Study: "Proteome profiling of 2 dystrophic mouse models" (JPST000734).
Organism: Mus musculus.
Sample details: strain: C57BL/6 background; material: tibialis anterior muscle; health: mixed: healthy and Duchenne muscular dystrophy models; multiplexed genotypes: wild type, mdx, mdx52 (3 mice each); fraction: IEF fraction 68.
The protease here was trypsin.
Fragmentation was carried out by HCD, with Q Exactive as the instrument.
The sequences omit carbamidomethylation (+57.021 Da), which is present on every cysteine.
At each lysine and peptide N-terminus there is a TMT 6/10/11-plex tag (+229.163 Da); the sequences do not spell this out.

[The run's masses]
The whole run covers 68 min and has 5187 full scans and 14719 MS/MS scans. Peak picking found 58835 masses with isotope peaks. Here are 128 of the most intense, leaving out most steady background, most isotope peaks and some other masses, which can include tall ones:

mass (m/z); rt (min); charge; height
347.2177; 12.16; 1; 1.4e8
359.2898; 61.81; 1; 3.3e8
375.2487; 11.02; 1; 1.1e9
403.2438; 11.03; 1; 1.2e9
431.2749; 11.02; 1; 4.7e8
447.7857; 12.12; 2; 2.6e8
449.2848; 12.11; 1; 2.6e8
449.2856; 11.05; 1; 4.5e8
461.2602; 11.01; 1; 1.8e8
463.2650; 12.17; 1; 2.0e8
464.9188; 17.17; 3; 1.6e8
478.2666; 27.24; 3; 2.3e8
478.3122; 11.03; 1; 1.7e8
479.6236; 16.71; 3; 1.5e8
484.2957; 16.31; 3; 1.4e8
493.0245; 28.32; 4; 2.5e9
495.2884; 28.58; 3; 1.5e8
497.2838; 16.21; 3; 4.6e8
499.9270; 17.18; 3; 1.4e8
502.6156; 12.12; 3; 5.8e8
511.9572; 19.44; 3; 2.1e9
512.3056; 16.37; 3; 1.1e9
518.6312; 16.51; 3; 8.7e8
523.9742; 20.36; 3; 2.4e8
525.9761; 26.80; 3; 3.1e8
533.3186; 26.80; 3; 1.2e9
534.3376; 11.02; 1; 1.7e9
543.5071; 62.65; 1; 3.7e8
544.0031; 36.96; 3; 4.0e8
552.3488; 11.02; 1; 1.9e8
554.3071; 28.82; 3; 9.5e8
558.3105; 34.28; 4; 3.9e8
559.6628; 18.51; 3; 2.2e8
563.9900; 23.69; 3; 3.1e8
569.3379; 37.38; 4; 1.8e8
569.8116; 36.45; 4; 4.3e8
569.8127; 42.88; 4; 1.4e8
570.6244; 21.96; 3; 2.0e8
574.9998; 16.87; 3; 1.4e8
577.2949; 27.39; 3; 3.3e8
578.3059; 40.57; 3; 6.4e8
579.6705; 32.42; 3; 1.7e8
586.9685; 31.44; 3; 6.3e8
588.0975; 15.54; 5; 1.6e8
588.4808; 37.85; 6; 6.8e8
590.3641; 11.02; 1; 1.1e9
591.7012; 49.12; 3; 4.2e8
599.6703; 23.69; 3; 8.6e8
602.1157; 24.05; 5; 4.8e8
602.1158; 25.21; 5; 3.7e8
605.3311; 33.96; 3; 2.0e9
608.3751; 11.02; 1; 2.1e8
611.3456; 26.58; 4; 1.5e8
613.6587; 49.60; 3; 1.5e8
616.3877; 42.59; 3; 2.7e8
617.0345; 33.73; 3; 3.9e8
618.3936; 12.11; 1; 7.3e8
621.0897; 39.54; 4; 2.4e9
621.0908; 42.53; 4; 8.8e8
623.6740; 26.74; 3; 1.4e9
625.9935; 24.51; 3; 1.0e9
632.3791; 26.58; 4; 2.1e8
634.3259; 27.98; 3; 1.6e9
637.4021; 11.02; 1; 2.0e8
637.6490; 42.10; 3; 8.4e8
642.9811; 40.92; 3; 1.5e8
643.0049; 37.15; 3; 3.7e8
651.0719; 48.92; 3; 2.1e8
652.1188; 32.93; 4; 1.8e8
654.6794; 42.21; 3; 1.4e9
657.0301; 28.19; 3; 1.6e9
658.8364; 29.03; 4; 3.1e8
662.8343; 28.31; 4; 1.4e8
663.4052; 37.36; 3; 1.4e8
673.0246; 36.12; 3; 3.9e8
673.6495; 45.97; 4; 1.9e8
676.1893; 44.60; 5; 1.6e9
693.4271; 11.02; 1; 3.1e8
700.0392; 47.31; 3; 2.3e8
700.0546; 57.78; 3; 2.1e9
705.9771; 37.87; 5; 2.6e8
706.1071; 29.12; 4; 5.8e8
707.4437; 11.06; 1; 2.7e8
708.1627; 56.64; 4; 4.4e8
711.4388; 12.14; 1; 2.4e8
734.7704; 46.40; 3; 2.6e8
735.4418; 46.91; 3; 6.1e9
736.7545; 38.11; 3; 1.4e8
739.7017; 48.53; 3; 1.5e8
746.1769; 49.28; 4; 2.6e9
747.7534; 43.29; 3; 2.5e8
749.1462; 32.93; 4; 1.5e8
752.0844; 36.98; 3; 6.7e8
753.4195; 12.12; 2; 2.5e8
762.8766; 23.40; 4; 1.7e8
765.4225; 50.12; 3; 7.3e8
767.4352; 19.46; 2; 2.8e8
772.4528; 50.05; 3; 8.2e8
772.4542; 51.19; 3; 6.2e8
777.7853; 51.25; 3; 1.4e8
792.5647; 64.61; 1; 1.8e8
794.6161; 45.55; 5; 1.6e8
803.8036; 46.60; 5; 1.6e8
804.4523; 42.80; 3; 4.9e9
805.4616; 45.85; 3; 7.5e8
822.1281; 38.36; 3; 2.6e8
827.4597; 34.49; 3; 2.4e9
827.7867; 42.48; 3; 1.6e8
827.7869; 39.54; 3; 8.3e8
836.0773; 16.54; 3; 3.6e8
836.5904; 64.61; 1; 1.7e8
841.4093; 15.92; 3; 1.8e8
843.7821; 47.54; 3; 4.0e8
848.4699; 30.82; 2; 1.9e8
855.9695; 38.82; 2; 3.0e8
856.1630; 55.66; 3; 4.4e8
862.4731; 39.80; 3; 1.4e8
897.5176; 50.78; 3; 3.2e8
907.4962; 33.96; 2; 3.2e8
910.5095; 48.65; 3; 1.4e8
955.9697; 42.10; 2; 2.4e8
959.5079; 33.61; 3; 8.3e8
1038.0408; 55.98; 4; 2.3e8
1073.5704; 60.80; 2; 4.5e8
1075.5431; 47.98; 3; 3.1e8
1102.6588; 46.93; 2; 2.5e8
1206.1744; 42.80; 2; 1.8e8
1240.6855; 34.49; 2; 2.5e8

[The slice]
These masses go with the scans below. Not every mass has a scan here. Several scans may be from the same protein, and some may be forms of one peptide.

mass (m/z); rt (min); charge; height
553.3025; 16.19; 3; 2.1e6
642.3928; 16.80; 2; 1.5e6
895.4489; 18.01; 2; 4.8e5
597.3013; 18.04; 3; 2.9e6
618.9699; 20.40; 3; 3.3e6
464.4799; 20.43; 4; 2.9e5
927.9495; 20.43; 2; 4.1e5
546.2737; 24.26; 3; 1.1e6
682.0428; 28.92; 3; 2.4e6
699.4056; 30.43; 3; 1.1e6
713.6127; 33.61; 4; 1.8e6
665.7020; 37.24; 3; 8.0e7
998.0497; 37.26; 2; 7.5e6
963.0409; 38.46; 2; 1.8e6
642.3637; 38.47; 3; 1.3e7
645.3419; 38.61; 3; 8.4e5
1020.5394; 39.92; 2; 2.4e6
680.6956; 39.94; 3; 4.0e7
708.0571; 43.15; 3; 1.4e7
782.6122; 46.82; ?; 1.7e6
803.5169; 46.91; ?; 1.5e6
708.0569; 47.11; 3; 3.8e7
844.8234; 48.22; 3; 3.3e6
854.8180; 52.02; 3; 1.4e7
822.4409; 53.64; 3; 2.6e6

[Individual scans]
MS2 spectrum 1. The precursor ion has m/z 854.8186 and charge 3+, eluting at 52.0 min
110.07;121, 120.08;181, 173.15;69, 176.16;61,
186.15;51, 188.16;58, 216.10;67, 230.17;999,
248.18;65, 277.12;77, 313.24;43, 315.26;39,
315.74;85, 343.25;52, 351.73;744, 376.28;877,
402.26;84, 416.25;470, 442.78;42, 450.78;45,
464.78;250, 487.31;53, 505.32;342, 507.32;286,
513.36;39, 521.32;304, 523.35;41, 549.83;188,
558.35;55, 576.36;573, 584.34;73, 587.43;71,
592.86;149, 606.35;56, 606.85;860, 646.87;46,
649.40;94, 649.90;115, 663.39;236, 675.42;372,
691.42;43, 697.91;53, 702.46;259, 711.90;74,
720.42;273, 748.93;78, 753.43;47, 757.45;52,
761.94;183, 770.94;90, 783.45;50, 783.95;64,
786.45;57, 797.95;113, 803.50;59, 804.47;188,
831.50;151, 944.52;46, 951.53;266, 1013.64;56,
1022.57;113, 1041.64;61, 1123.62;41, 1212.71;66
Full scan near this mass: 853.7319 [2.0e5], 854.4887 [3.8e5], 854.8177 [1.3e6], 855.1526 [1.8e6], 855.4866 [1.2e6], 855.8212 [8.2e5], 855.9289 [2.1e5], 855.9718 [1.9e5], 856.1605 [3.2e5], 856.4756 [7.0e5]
Candidate sequences: none found

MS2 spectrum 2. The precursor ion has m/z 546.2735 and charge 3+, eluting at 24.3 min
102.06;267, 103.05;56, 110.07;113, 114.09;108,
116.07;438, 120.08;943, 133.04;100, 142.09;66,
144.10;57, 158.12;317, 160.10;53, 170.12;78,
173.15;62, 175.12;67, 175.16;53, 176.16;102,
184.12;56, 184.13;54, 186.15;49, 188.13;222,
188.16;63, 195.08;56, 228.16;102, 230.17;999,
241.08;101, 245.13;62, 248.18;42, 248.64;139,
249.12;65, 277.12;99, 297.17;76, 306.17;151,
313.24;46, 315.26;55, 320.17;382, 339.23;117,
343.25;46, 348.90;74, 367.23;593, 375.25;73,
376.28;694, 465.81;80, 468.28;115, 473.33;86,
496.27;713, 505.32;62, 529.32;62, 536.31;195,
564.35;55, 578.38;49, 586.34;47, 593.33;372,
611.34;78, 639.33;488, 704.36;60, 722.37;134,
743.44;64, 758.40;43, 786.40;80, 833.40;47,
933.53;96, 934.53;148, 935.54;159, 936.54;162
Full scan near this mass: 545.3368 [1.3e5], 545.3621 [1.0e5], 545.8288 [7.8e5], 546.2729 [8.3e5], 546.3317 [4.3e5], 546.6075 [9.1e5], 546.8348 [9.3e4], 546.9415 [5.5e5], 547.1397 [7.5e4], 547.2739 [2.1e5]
Candidate sequences:
* HEE(me)FEEGCK [90%]
Protein: Glyoxalase domain-containing protein 4 (Glod4, Q9CPV4)
Peaks accounted for:
| m/z | ion |
|---|---|
| 102.06 | imm(E) |
| 110.07 | imm(H) |
| 120.08 | imm(F) |
| 133.04 | imm(C(cam)) |
| 184.12 | b1^2 |
| 230.17 | tag ion |
| 248.64 | b2^2 |
| 249.12 | FE-CO internal |
| 277.12 | FE internal |
| 297.17 | y3^2 |
| 320.17 | b3^2 |
| 339.23 | a1 |
| 367.23 | b1 |
| 376.28 | y1 |
| 468.28 | a2 |
| 496.27 | b2 |
| 536.31 | y2 |
| 593.33 | y3 |
| 611.34 | a3 |
| 639.33 | b3 |
| 704.36 | y4-H2O |
| 722.37 | y4 |
| 758.40 | a4 |
| 786.40 | b4 |
| 833.40 | y5-H2O |

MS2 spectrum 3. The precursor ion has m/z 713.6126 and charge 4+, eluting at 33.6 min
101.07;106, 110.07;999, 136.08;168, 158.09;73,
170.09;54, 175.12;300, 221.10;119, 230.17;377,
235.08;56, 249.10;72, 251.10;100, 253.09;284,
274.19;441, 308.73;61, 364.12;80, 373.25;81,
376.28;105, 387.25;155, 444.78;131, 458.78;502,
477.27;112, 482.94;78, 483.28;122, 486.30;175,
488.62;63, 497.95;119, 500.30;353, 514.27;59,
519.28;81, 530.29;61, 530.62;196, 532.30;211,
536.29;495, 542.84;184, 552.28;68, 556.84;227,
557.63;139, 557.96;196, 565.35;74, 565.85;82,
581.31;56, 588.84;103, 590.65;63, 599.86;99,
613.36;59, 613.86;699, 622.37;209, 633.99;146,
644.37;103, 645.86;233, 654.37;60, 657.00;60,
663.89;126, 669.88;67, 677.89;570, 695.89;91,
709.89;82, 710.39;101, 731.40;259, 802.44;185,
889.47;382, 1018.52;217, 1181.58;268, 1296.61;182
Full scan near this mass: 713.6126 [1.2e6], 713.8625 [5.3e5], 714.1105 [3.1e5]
Candidate sequences:
* GKEE(me)M(ox)LNQHDYESASLQEVR [85%]
* GKE(me)EM(ox)LNQHDYESASLQEVR [5%]
Same sequence; the site is what is uncertain.
Protein: Alpha-actinin-3 (Actn3, O88990)
Fragments explained for the leading candidate:
| m/z | ion |
|---|---|
| 101.07 | imm(Q) |
| 110.07 | imm(H) |
| 136.08 | imm(Y) |
| 158.09 | y1-NH3 |
| 175.12 | y1 |
| 230.17 | tag ion |
| 253.09 | HD internal |
| 274.19 | y2 |
| 387.25 | b3^2 |
| 458.78 | b4^2 |
| 514.27 | y4-NH3 |
| 519.28 | b9^3 |
| 532.30 | b5^2 |
| 557.63 | b10^3 |
| 557.96 | b10^3+i |
| 588.84 | b6^2 |
| 644.37 | y5 |
| 645.86 | b7^2 |
| 709.89 | b8^2 |
| 710.39 | b8^2+i |
| 731.40 | y6 |
| 802.44 | y7 |
| 889.47 | y8 |
| 1018.52 | y9 |
| 1181.58 | y10 |
| 1296.61 | y11 |

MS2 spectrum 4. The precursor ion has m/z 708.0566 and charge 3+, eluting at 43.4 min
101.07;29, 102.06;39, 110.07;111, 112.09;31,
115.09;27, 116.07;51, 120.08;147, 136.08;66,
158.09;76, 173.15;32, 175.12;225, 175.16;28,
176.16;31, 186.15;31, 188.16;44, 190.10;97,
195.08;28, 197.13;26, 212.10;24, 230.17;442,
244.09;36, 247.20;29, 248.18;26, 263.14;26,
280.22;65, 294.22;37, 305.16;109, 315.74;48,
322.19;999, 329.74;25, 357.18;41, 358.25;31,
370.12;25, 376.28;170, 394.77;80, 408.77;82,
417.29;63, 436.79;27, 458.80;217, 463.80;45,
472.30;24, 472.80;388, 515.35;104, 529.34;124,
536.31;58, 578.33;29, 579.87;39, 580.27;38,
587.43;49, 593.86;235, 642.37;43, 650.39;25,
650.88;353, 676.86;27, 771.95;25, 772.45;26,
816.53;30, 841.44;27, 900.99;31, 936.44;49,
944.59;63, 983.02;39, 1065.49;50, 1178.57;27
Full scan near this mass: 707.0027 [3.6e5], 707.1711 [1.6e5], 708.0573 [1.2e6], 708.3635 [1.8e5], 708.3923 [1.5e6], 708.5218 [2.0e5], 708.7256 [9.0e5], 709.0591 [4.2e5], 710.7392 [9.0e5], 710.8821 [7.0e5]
Candidate sequences:
* KAGTQIENIEE(me)DFR [75%]
* KAGTQIENIEED(me)FR [15%]
Same sequence; the site is what is uncertain.
Protein: Alpha-actinin-3 (Actn3, O88990) (or a close relative)
Fragments explained for the leading candidate:
| m/z | ion |
|---|---|
| 101.07 | imm(Q) |
| 102.06 | imm(E) |
| 112.09 | imm(R-NH3) |
| 120.08 | imm(F) |
| 158.09 | y1-NH3 |
| 175.12 | y1 |
| 230.17 | tag ion |
| 244.09 | EN internal |
| 294.22 | b1^2 |
| 305.16 | y2-NH3 |
| 322.19 | y2 |
| 329.74 | b2^2 |
| 357.18 | IEN internal |
| 358.25 | b3^2 |
| 408.77 | b4^2 |
| 463.80 | b5-H2O^2 |
| 472.80 | b5^2 |
| 529.34 | b6^2 |
| 580.27 | y4 |
| 587.43 | b1 |
| 593.86 | b7^2 |
| 642.37 | b8-NH3^2 |
| 650.88 | b8^2 |
| 771.95 | b10^2 |
| 772.45 | b10^2+i |
| 816.53 | b4 |
| 900.99 | b12^2 |
| 936.44 | y7 |
| 944.59 | b5 |
| 1065.49 | y8 |
| 1178.57 | y9 |

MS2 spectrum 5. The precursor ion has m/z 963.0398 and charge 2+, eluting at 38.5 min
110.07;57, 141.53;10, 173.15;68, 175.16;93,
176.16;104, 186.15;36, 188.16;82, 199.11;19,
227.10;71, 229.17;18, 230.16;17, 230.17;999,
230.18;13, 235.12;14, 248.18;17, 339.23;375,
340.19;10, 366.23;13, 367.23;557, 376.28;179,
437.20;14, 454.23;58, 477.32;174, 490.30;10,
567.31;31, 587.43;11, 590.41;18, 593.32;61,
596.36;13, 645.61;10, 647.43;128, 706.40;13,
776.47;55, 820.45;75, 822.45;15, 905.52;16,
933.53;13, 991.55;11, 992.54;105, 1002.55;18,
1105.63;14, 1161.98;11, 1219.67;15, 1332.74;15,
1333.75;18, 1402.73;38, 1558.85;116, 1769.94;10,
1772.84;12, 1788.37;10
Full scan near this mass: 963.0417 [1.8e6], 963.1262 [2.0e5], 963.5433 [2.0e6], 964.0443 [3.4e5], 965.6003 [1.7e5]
Candidate sequences:
* HPELNISEEGITK [99%]
Protein: Nucleolar transcription factor 1 (Ubtf, P25976)
Peaks accounted for:
| m/z | ion |
|---|---|
| 110.07 | imm(H) |
| 199.11 | PE-CO internal |
| 227.10 | PE internal |
| 230.17 | tag ion |
| 339.23 | a1 |
| 340.19 | PEL internal |
| 367.23 | b1 |
| 376.28 | y1 |
| 454.23 | PELN internal |
| 477.32 | y2 |
| 567.31 | PELNI internal |
| 590.41 | y3 |
| 593.32 | b3 |
| 647.43 | y4 |
| 706.40 | b4 |
| 776.47 | y5 |
| 820.45 | b5 |
| 905.52 | y6 |
| 933.53 | b6 |
| 992.54 | y7 |
| 1002.55 | b7-H2O |
| 1105.63 | y8 |
| 1219.67 | y9 |
| 1332.74 | y10 |
| 1333.75 | y10+i |
| 1558.85 | y12 |

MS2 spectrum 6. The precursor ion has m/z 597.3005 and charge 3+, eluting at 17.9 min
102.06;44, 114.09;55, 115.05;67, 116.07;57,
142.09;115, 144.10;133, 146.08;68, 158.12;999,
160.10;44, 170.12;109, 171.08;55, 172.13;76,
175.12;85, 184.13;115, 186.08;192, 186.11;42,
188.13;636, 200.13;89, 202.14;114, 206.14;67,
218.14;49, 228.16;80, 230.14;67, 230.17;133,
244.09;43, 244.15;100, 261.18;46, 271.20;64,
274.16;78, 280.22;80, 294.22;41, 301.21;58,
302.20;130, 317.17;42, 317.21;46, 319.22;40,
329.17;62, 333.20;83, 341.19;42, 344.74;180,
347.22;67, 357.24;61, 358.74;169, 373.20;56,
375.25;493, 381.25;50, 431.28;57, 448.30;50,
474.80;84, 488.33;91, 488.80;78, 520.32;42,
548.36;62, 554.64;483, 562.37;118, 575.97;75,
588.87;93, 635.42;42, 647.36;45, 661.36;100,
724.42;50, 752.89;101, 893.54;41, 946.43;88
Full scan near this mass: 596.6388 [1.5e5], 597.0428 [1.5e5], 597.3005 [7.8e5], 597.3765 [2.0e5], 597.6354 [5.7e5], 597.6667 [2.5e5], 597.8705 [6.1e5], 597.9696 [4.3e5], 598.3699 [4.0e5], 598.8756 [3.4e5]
Candidate sequences:
* KEPYSEEM(ox)M(ox)R [90%]
Protein: Tight junction protein 1 (Tjp1, P39447)
Peaks accounted for:
| m/z | ion |
|---|---|
| 102.06 | imm(E) |
| 175.12 | y1 |
| 230.17 | tag ion |
| 294.22 | b1^2 |
| 358.74 | b2^2 |
| 488.80 | b4^2 |
| 575.97 | p-CH4SO^3 |
| 661.36 | b7^2 |

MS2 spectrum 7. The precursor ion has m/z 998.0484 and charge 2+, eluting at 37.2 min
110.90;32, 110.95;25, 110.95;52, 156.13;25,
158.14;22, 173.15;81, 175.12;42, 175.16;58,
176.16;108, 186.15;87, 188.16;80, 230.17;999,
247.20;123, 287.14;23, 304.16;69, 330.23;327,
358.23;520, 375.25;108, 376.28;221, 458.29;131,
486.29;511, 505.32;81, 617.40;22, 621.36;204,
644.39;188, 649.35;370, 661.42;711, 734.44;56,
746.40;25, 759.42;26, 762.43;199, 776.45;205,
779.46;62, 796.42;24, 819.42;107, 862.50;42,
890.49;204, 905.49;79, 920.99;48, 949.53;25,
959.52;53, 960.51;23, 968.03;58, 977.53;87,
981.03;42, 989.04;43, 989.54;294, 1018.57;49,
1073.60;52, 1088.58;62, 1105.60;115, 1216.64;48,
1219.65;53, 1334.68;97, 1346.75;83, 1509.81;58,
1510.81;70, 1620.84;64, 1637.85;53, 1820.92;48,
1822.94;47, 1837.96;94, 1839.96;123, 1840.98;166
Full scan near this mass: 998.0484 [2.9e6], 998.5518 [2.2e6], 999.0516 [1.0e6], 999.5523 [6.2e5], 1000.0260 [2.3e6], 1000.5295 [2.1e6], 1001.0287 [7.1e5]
Candidate sequences:
* QQYLQSIEDREK [99%]
Protein: Succinate dehydrogenase [ubiquinone] iron-sulfur subunit, mitochondrial (Sdhb, Q9CQA3)
Peaks accounted for:
| m/z | ion |
|---|---|
| 230.17 | tag ion |
| 330.23 | a1 |
| 358.23 | b1 |
| 376.28 | y1 |
| 458.29 | a2 |
| 486.29 | b2 |
| 505.32 | y2 |
| 621.36 | a3 |
| 644.39 | y3-NH3 |
| 649.35 | b3 |
| 661.42 | y3 |
| 734.44 | a4 |
| 746.40 | y10-H2O^2 |
| 759.42 | y4-NH3 |
| 762.43 | b4 |
| 776.45 | y4 |
| 862.50 | a5 |
| 890.49 | b5 |
| 905.49 | y5 |
| 949.53 | a6 |
| 959.52 | b6-H2O |
| 960.51 | b6-NH3 |
| 977.53 | b6 |
| 989.04 | p-H2O^2 |
| 989.54 | p-NH3^2 |
| 1018.57 | y6 |
| 1088.58 | y7-NH3 |
| 1105.60 | y7 |
| 1216.64 | y8-NH3 |
| 1219.65 | b8 |
| 1334.68 | b9 |
| 1346.75 | y9 |
| 1509.81 | y10 |
| 1510.81 | y10+i |
| 1620.84 | y11-NH3 |

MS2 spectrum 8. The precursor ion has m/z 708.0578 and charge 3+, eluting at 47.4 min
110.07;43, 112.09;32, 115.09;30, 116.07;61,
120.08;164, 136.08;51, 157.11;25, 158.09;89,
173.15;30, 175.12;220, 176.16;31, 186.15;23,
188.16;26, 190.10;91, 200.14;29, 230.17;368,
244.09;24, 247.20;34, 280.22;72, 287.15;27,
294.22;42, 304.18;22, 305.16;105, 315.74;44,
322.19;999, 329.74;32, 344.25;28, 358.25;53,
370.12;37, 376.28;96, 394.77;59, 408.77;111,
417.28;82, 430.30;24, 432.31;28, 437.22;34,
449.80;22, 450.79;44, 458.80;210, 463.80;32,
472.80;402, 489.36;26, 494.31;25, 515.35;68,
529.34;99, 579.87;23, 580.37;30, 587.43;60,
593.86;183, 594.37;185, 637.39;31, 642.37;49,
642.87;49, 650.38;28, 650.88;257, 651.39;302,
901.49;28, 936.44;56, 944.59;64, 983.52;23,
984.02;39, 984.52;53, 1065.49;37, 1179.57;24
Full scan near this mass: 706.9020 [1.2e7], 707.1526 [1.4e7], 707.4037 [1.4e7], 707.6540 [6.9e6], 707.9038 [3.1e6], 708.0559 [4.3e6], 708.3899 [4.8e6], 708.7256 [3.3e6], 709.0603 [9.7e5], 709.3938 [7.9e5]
Candidate sequences:
* KAGTQIENIE(me)EDFR [45%]
* KAGTQIENIEE(me)DFR [45%]
Same sequence; the site is what is uncertain.
Protein: Alpha-actinin-3 (Actn3, O88990) (or a close relative)
Fragments explained for the leading candidate:
| m/z | ion |
|---|---|
| 112.09 | imm(R-NH3) |
| 120.08 | imm(F) |
| 157.11 | y1-H2O |
| 158.09 | y1-NH3 |
| 175.12 | y1 |
| 230.17 | tag ion |
| 244.09 | EN internal |
| 294.22 | b1^2 |
| 304.18 | y2-H2O |
| 305.16 | y2-NH3 |
| 322.19 | y2 |
| 329.74 | b2^2 |
| 358.25 | b3^2 |
| 408.77 | b4^2 |
| 437.22 | y3 |
| 463.80 | b5-H2O^2 |
| 472.80 | b5^2 |
| 529.34 | b6^2 |
| 587.43 | b1 |
| 593.86 | b7^2 |
| 594.37 | b7^2+i |
| 642.37 | b8-NH3^2 |
| 642.87 | b8-NH3^2+i |
| 650.88 | b8^2 |
| 651.39 | b8^2+i |
| 936.44 | y7 |
| 944.59 | b5 |
| 1065.49 | y8 |

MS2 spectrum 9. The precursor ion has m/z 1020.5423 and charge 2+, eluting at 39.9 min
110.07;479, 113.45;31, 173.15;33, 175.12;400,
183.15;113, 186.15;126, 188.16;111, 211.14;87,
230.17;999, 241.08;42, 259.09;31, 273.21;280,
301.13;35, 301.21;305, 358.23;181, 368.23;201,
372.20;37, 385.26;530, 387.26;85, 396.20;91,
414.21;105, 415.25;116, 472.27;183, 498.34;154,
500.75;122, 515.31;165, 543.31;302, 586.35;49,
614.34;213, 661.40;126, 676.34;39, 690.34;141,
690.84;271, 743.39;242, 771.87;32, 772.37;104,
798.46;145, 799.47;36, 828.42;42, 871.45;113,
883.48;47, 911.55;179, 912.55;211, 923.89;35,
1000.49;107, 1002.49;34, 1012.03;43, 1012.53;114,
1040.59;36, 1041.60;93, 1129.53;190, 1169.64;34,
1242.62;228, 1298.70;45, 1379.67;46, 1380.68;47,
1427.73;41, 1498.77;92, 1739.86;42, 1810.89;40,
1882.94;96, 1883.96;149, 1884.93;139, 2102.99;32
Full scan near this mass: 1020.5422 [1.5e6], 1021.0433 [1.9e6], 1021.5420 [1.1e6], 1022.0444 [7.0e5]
Candidate sequences:
* AGGGAAEQEELHYIPIR [99%]
Protein: Serine/threonine-protein kinase Nek9 (Nek9, Q8K1R7)
Peaks accounted for:
| m/z | ion |
|---|---|
| 110.07 | imm(H) |
| 175.12 | y1 |
| 183.15 | IP-CO internal |
| 211.14 | IP internal |
| 230.17 | tag ion |
| 241.08 | EE-H2O internal |
| 259.09 | EE internal |
| 273.21 | a1 |
| 301.13 | HY internal |
| 301.21 | b1 |
| 358.23 | b2 |
| 368.23 | y3-NH3 |
| 385.26 | y3 |
| 387.26 | a3 |
| 414.21 | LHY internal |
| 415.25 | b3 |
| 472.27 | b4 |
| 498.34 | y4 |
| 515.31 | a5 |
| 543.31 | b5 |
| 586.35 | a6 |
| 614.34 | b6 |
| 661.40 | y5 |
| 690.34 | b12^2 |
| 743.39 | b7 |
| 771.87 | b13^2 |
| 798.46 | y6 |
| 828.42 | b14^2 |
| 871.45 | b8 |
| 911.55 | y7 |
| 1000.49 | b9 |
| 1012.03 | p-NH3^2 |
| 1040.59 | y8 |
| 1129.53 | b10 |
| 1169.64 | y9 |
| 1242.62 | b11 |
| 1379.67 | b12 |
| 1380.68 | b12+i |
| 1739.86 | y16 |

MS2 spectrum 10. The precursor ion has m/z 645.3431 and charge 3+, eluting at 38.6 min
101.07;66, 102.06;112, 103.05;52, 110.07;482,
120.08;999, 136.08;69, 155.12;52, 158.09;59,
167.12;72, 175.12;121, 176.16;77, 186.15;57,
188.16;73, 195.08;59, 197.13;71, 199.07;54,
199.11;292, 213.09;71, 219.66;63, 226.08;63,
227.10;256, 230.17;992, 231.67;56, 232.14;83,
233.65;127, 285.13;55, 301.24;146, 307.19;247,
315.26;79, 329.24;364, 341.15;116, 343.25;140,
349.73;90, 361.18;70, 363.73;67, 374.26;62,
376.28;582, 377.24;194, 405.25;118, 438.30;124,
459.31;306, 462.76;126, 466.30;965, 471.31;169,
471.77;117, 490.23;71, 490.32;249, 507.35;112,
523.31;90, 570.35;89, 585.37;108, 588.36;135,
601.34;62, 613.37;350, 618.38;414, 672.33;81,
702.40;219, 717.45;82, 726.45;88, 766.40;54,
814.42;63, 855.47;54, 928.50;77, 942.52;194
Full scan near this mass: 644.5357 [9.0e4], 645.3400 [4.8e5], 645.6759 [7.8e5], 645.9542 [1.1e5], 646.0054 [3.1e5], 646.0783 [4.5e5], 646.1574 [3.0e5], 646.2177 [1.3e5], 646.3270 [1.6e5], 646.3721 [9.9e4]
Candidate sequences:
* VHFLTDPENEM(ox)K [99%]
Protein: Tumor necrosis factor alpha-induced protein 3 (Tnfaip3, Q60769)
Peaks accounted for:
| m/z | ion |
|---|---|
| 102.06 | imm(E) |
| 110.07 | imm(H) |
| 120.08 | imm(F) |
| 199.11 | PE-CO internal |
| 213.09 | DP internal |
| 227.10 | PE internal |
| 230.17 | tag ion |
| 233.65 | b2^2 |
| 285.13 | HF internal |
| 301.24 | a1 |
| 307.19 | b3^2 |
| 329.24 | b1 |
| 341.15 | PEN internal |
| 363.73 | b4^2 |
| 376.28 | y1 |
| 405.25 | b5-H2O^2 |
| 438.30 | a2 |
| 459.31 | y2-CH4SO |
| 462.76 | b6-H2O^2 |
| 466.30 | b2 |
| 471.77 | b6^2 |
| 523.31 | y2 |
| 585.37 | a3 |
| 588.36 | y3-CH4SO |
| 613.37 | b3 |
| 702.40 | y4-CH4SO |
| 726.45 | b4 |
| 766.40 | y4 |
| 928.50 | y6-CH4SO |
| 942.52 | b6 |

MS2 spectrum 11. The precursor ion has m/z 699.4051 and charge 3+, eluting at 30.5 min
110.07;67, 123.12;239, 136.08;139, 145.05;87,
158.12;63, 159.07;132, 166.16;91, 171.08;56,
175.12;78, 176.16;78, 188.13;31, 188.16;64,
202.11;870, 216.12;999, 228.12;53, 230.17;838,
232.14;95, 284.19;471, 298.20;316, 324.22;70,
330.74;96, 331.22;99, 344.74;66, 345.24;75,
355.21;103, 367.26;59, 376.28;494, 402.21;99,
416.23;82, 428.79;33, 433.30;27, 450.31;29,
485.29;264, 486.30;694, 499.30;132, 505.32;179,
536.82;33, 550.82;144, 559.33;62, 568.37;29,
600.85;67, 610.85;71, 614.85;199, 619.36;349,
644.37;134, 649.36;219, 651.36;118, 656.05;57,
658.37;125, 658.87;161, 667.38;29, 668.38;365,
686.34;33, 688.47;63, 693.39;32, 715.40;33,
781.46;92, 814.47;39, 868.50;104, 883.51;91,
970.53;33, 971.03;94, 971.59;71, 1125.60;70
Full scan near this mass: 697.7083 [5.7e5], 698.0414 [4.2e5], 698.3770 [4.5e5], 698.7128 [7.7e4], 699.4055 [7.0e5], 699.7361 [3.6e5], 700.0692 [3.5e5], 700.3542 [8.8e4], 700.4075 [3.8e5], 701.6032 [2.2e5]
Candidate sequences:
* TKPADEQSIYEK [90%]
Protein: SWI/SNF-related matrix-associated actin-dependent regulator of chromatin subfamily A containing DEAD/H box 1 (Smarcad1, Q04692)
Peaks accounted for:
| m/z | ion |
|---|---|
| 136.08 | imm(Y) |
| 230.17 | tag ion |
| 331.22 | b1 |
| 344.74 | b2^2 |
| 376.28 | y1 |
| 428.79 | b4^2 |
| 486.30 | b5^2 |
| 505.32 | y2 |
| 550.82 | b6^2 |
| 614.85 | b7^2 |
| 649.36 | b8-H2O^2 |
| 658.37 | b8^2 |
| 658.87 | b8^2+i |
| 668.38 | y3 |
| 688.47 | b2 |
| 693.39 | p-H2O^3 |
| 781.46 | y4 |
| 868.50 | y5 |
| 971.59 | b5 |
| 1125.60 | y7 |

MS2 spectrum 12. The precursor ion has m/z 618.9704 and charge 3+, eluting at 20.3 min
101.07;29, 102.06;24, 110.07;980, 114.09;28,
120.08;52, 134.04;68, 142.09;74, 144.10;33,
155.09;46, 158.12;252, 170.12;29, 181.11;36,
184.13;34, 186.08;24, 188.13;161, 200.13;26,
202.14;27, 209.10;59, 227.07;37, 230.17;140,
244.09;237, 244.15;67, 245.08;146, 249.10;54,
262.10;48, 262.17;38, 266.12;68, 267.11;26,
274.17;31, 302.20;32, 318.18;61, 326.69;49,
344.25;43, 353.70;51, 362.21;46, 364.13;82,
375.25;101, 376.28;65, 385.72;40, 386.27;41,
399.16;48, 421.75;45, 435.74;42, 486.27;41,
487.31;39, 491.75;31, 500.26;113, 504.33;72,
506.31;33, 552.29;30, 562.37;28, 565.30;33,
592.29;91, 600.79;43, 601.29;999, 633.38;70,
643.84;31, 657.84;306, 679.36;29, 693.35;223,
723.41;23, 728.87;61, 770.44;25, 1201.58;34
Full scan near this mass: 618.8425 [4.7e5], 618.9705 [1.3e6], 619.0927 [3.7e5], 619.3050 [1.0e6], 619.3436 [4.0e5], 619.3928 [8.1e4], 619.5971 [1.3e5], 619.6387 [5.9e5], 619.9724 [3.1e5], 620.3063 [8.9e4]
Candidate sequences:
* RHEAFESDLAAHQD [99%]
Protein: Alpha-actinin-3 (Actn3, O88990)
Peaks accounted for:
| m/z | ion |
|---|---|
| 101.07 | imm(Q) |
| 102.06 | imm(E) |
| 110.07 | imm(H) |
| 120.08 | imm(F) |
| 134.04 | y1 |
| 181.11 | AH-CO internal |
| 209.10 | AH internal |
| 230.17 | tag ion |
| 244.09 | y2-H2O |
| 245.08 | y2-NH3 |
| 249.10 | HE-H2O internal |
| 262.10 | y2 |
| 262.17 | b2^2 |
| 266.12 | HQ internal |
| 267.11 | HE internal |
| 318.18 | b3-NH3^2 |
| 326.69 | b3^2 |
| 353.70 | b4-NH3^2 |
| 362.21 | b4^2 |
| 386.27 | b1 |
| 399.16 | y3 |
| 435.74 | b5^2 |
| 491.75 | b6-NH3^2 |
| 500.26 | b6^2 |
| 506.31 | b2-NH3 |
| 592.29 | b8-H2O^2 |
| 601.29 | b8^2 |
| 657.84 | b9^2 |
| 693.35 | b10^2 |
| 723.41 | b4 |
| 728.87 | b11^2 |
| 1201.58 | b8 |

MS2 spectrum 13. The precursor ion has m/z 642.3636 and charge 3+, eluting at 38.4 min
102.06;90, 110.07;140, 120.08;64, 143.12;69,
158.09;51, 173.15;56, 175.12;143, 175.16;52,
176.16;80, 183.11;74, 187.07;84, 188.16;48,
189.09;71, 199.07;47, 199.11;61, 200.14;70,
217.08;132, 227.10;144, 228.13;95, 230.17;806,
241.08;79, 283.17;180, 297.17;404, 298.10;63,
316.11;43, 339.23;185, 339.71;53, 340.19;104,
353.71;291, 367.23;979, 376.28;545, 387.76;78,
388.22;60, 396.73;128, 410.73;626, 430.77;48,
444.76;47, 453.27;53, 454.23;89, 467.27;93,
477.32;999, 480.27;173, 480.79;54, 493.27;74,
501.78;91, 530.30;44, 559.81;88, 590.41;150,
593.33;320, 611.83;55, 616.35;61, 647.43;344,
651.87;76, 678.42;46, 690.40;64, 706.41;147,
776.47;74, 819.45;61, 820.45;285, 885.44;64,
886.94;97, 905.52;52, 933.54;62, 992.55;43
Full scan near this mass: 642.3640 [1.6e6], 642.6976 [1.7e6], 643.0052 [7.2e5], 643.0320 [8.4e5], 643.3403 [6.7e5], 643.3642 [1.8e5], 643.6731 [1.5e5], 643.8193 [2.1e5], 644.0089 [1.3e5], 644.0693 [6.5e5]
Same neutral mass as scan 5, in a different charge state and at about the same time. Shared peaks include scan 5's b6, y1, y2, y3, y4, y5, y6 and y7.
Candidate sequences:
* HPELNISEEGITK [99%]
Protein: Nucleolar transcription factor 1 (Ubtf, P25976)
Peaks accounted for:
| m/z | ion |
|---|---|
| 102.06 | imm(E) |
| 110.07 | imm(H) |
| 187.07 | EG internal |
| 189.09 | SE-CO internal |
| 199.07 | SE-H2O internal |
| 199.11 | PE-CO internal |
| 200.14 | LN-CO internal |
| 217.08 | SE internal |
| 227.10 | PE internal |
| 228.13 | LN internal |
| 230.17 | tag ion |
| 297.17 | b3^2 |
| 298.10 | EEG-H2O internal |
| 316.11 | EEG internal |
| 339.23 | a1 |
| 340.19 | PEL internal |
| 353.71 | b4^2 |
| 367.23 | b1 |
| 376.28 | y1 |
| 410.73 | b5^2 |
| 454.23 | PELN internal |
| 467.27 | b6^2 |
| 477.32 | y2 |
| 501.78 | b7-H2O^2 |
| 590.41 | y3 |
| 593.33 | b3 |
| 647.43 | y4 |
| 678.42 | a4 |
| 706.41 | b4 |
| 776.47 | y5 |
| 820.45 | b5 |
| 905.52 | y6 |
| 933.54 | b6 |
| 992.55 | y7 |

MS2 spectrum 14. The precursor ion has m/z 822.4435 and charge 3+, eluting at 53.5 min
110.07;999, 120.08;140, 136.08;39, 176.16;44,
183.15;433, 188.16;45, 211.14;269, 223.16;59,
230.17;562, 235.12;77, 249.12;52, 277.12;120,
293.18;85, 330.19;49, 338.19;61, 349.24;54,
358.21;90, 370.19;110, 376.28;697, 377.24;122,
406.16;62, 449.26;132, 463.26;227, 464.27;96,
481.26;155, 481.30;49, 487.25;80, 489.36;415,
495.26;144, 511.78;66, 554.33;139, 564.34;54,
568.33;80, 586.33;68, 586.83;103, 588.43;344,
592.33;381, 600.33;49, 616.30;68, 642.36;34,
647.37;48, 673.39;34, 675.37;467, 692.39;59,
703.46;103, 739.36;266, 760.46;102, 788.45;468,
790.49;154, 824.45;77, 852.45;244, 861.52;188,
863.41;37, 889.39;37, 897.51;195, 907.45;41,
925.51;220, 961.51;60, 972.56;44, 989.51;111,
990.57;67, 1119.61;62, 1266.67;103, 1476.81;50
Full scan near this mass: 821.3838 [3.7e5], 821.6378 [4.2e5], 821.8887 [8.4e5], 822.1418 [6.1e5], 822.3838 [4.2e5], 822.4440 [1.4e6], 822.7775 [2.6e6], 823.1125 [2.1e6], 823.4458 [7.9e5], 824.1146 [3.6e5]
Candidate sequences:
* FSQM(ox)LHPIFEEASDVIK [99%]
Protein: Endoplasmic reticulum resident protein 44 (Erp44, Q9D1Q6)
Peaks accounted for:
| m/z | ion |
|---|---|
| 110.07 | imm(H) |
| 120.08 | imm(F) |
| 183.15 | PI-CO internal |
| 211.14 | PI internal |
| 230.17 | tag ion |
| 235.12 | HP internal |
| 249.12 | FE-CO internal |
| 277.12 | FE internal |
| 349.24 | a1 |
| 358.21 | PIF internal |
| 376.28 | y1 |
| 377.24 | b1 |
| 406.16 | FEE internal |
| 464.27 | b2 |
| 487.25 | PIFE internal |
| 489.36 | y2 |
| 495.26 | b6^2 |
| 564.34 | a3 |
| 588.43 | y3 |
| 592.33 | b3 |
| 600.33 | b8^2 |
| 616.30 | PIFEE internal |
| 675.37 | b4-CH4SO |
| 703.46 | y4 |
| 739.36 | b4 |
| 788.45 | b5-CH4SO |
| 790.49 | y5 |
| 824.45 | a5 |
| 852.45 | b5 |
| 861.52 | y6 |
| 925.51 | b6-CH4SO |
| 961.51 | a6 |
| 972.56 | y7-H2O |
| 989.51 | b6 |
| 990.57 | y7 |
| 1119.61 | y8 |
| 1266.67 | y9 |
| 1476.81 | y11 |

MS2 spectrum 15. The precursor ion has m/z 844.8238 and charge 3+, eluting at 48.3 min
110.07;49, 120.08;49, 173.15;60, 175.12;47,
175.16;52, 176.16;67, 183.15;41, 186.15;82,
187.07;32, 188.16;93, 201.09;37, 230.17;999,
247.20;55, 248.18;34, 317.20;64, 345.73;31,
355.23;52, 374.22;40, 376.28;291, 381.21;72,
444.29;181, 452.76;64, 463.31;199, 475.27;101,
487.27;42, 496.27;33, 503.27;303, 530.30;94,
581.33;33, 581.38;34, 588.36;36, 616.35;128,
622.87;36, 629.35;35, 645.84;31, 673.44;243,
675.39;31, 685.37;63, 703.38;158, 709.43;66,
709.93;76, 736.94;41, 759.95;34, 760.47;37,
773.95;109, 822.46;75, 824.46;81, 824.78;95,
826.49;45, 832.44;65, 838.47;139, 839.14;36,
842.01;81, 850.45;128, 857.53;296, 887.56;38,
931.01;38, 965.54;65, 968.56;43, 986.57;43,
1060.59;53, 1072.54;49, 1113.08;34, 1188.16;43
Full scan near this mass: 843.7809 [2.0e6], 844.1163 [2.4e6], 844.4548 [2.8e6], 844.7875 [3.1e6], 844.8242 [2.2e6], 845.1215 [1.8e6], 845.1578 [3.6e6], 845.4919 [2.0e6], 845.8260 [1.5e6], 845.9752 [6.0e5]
Candidate sequences:
* SGEISFPIKEEPSPISK [99%]
Protein: Myocardin-related transcription factor B (Mrtfb, P59759)
Peaks accounted for:
| m/z | ion |
|---|---|
| 120.08 | imm(F) |
| 187.07 | GE internal |
| 230.17 | tag ion |
| 317.20 | b1 |
| 374.22 | b2 |
| 376.28 | y1 |
| 463.31 | y2 |
| 475.27 | a3 |
| 503.27 | b3 |
| 588.36 | a4 |
| 616.35 | b4 |
| 673.44 | y4 |
| 675.39 | a5 |
| 685.37 | b5-H2O |
| 703.38 | b5 |
| 709.43 | b9^2 |
| 709.93 | b9^2+i |
| 736.94 | y9^2 |
| 760.47 | y5 |
| 773.95 | b10^2 |
| 822.46 | a6 |
| 826.49 | PIKEE internal |
| 832.44 | b6-H2O |
| 838.47 | b11^2 |
| 839.14 | p-NH3^3 |
| 842.01 | y11^2 |
| 850.45 | b6 |
| 857.53 | y6 |
| 968.56 | y7-H2O |
| 986.57 | y7 |
| 1060.59 | b8 |

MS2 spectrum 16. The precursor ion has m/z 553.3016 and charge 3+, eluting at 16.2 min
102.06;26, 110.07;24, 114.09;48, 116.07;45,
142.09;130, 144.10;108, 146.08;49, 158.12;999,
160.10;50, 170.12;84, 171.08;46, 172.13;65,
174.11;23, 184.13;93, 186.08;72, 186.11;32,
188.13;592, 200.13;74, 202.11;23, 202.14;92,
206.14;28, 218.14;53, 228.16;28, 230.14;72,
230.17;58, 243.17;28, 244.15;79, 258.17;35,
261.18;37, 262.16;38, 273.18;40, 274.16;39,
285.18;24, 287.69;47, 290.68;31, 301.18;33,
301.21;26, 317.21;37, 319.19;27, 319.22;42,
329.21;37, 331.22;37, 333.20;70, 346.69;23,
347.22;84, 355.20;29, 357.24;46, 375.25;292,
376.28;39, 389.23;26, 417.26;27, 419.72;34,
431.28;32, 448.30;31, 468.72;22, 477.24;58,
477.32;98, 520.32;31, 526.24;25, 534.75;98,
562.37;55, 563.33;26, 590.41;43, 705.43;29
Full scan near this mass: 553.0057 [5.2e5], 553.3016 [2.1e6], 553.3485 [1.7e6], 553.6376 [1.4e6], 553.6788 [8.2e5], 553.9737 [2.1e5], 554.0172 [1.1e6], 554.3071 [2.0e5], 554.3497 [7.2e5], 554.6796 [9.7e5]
Candidate sequences:
* RGHEEDDITK [90%]
Protein: Wolframin (Wfs1, P56695)
Peaks accounted for:
| m/z | ion |
|---|---|
| 102.06 | imm(E) |
| 110.07 | imm(H) |
| 230.17 | tag ion |
| 290.68 | b3^2 |
| 346.69 | b4-NH3^2 |
| 355.20 | b4^2 |
| 376.28 | y1 |
| 419.72 | b5^2 |
| 468.72 | b6-NH3^2 |
| 477.24 | b6^2 |
| 477.32 | y2 |
| 526.24 | b7-NH3^2 |
| 534.75 | b7^2 |
| 563.33 | b3-NH3 |
| 590.41 | y3 |
| 705.43 | y4 |

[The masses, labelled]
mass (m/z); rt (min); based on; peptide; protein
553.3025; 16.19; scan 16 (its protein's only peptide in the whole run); RGHEEDDITK; Wfs1 (rests on one peptide)
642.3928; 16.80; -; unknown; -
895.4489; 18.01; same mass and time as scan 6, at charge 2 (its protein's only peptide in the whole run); KEPYSEEM(ox)M(ox)R; Tjp1 (rests on one peptide)
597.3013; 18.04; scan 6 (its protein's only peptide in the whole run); KEPYSEEM(ox)M(ox)R; Tjp1 (rests on one peptide)
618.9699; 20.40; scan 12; RHEAFESDLAAHQD; Actn3
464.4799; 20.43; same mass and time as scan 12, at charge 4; RHEAFESDLAAHQD; Actn3
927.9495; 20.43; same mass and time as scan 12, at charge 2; RHEAFESDLAAHQD; Actn3
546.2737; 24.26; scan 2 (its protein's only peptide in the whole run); HEE(me)FEEGCK; Glod4 (rests on one peptide)
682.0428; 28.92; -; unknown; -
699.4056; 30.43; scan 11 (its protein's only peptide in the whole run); TKPADEQSIYEK; Smarcad1 (rests on one peptide)
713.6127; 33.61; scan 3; GKEE(me)M(ox)LNQHDYESASLQEVR (site uncertain); Actn3
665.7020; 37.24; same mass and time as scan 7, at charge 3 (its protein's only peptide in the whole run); QQYLQSIEDREK; Sdhb (rests on one peptide)
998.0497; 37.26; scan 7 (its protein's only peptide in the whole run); QQYLQSIEDREK; Sdhb (rests on one peptide)
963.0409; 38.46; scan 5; HPELNISEEGITK; Ubtf
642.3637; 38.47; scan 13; HPELNISEEGITK; Ubtf
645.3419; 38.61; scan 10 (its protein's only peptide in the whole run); VHFLTDPENEM(ox)K; Tnfaip3 (rests on one peptide)
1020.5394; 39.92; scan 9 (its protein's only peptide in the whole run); AGGGAAEQEELHYIPIR; Nek9 (rests on one peptide)
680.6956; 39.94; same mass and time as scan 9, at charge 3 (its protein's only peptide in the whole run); AGGGAAEQEELHYIPIR; Nek9 (rests on one peptide)
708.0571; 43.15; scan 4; KAGTQIENIEE(me)DFR (site uncertain); Actn3 (or a close relative)
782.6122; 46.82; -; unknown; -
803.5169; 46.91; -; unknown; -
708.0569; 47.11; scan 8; KAGTQIENIE(me)EDFR (site uncertain); Actn3 (or a close relative)
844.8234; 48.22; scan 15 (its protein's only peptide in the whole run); SGEISFPIKEEPSPISK; Mrtfb (rests on one peptide)
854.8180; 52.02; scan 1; unknown; -
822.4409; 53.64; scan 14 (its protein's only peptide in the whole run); FSQM(ox)LHPIFEEASDVIK; Erp44 (rests on one peptide)

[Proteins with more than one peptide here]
- Scans 3, 4, 8 and 12: 3 peptides of Alpha-actinin-3 (Actn3, O88990). These scans cover residues 60-73, 425-444 and 449-462 of its 900 residues. 1 of the peptides could also come from a close relative.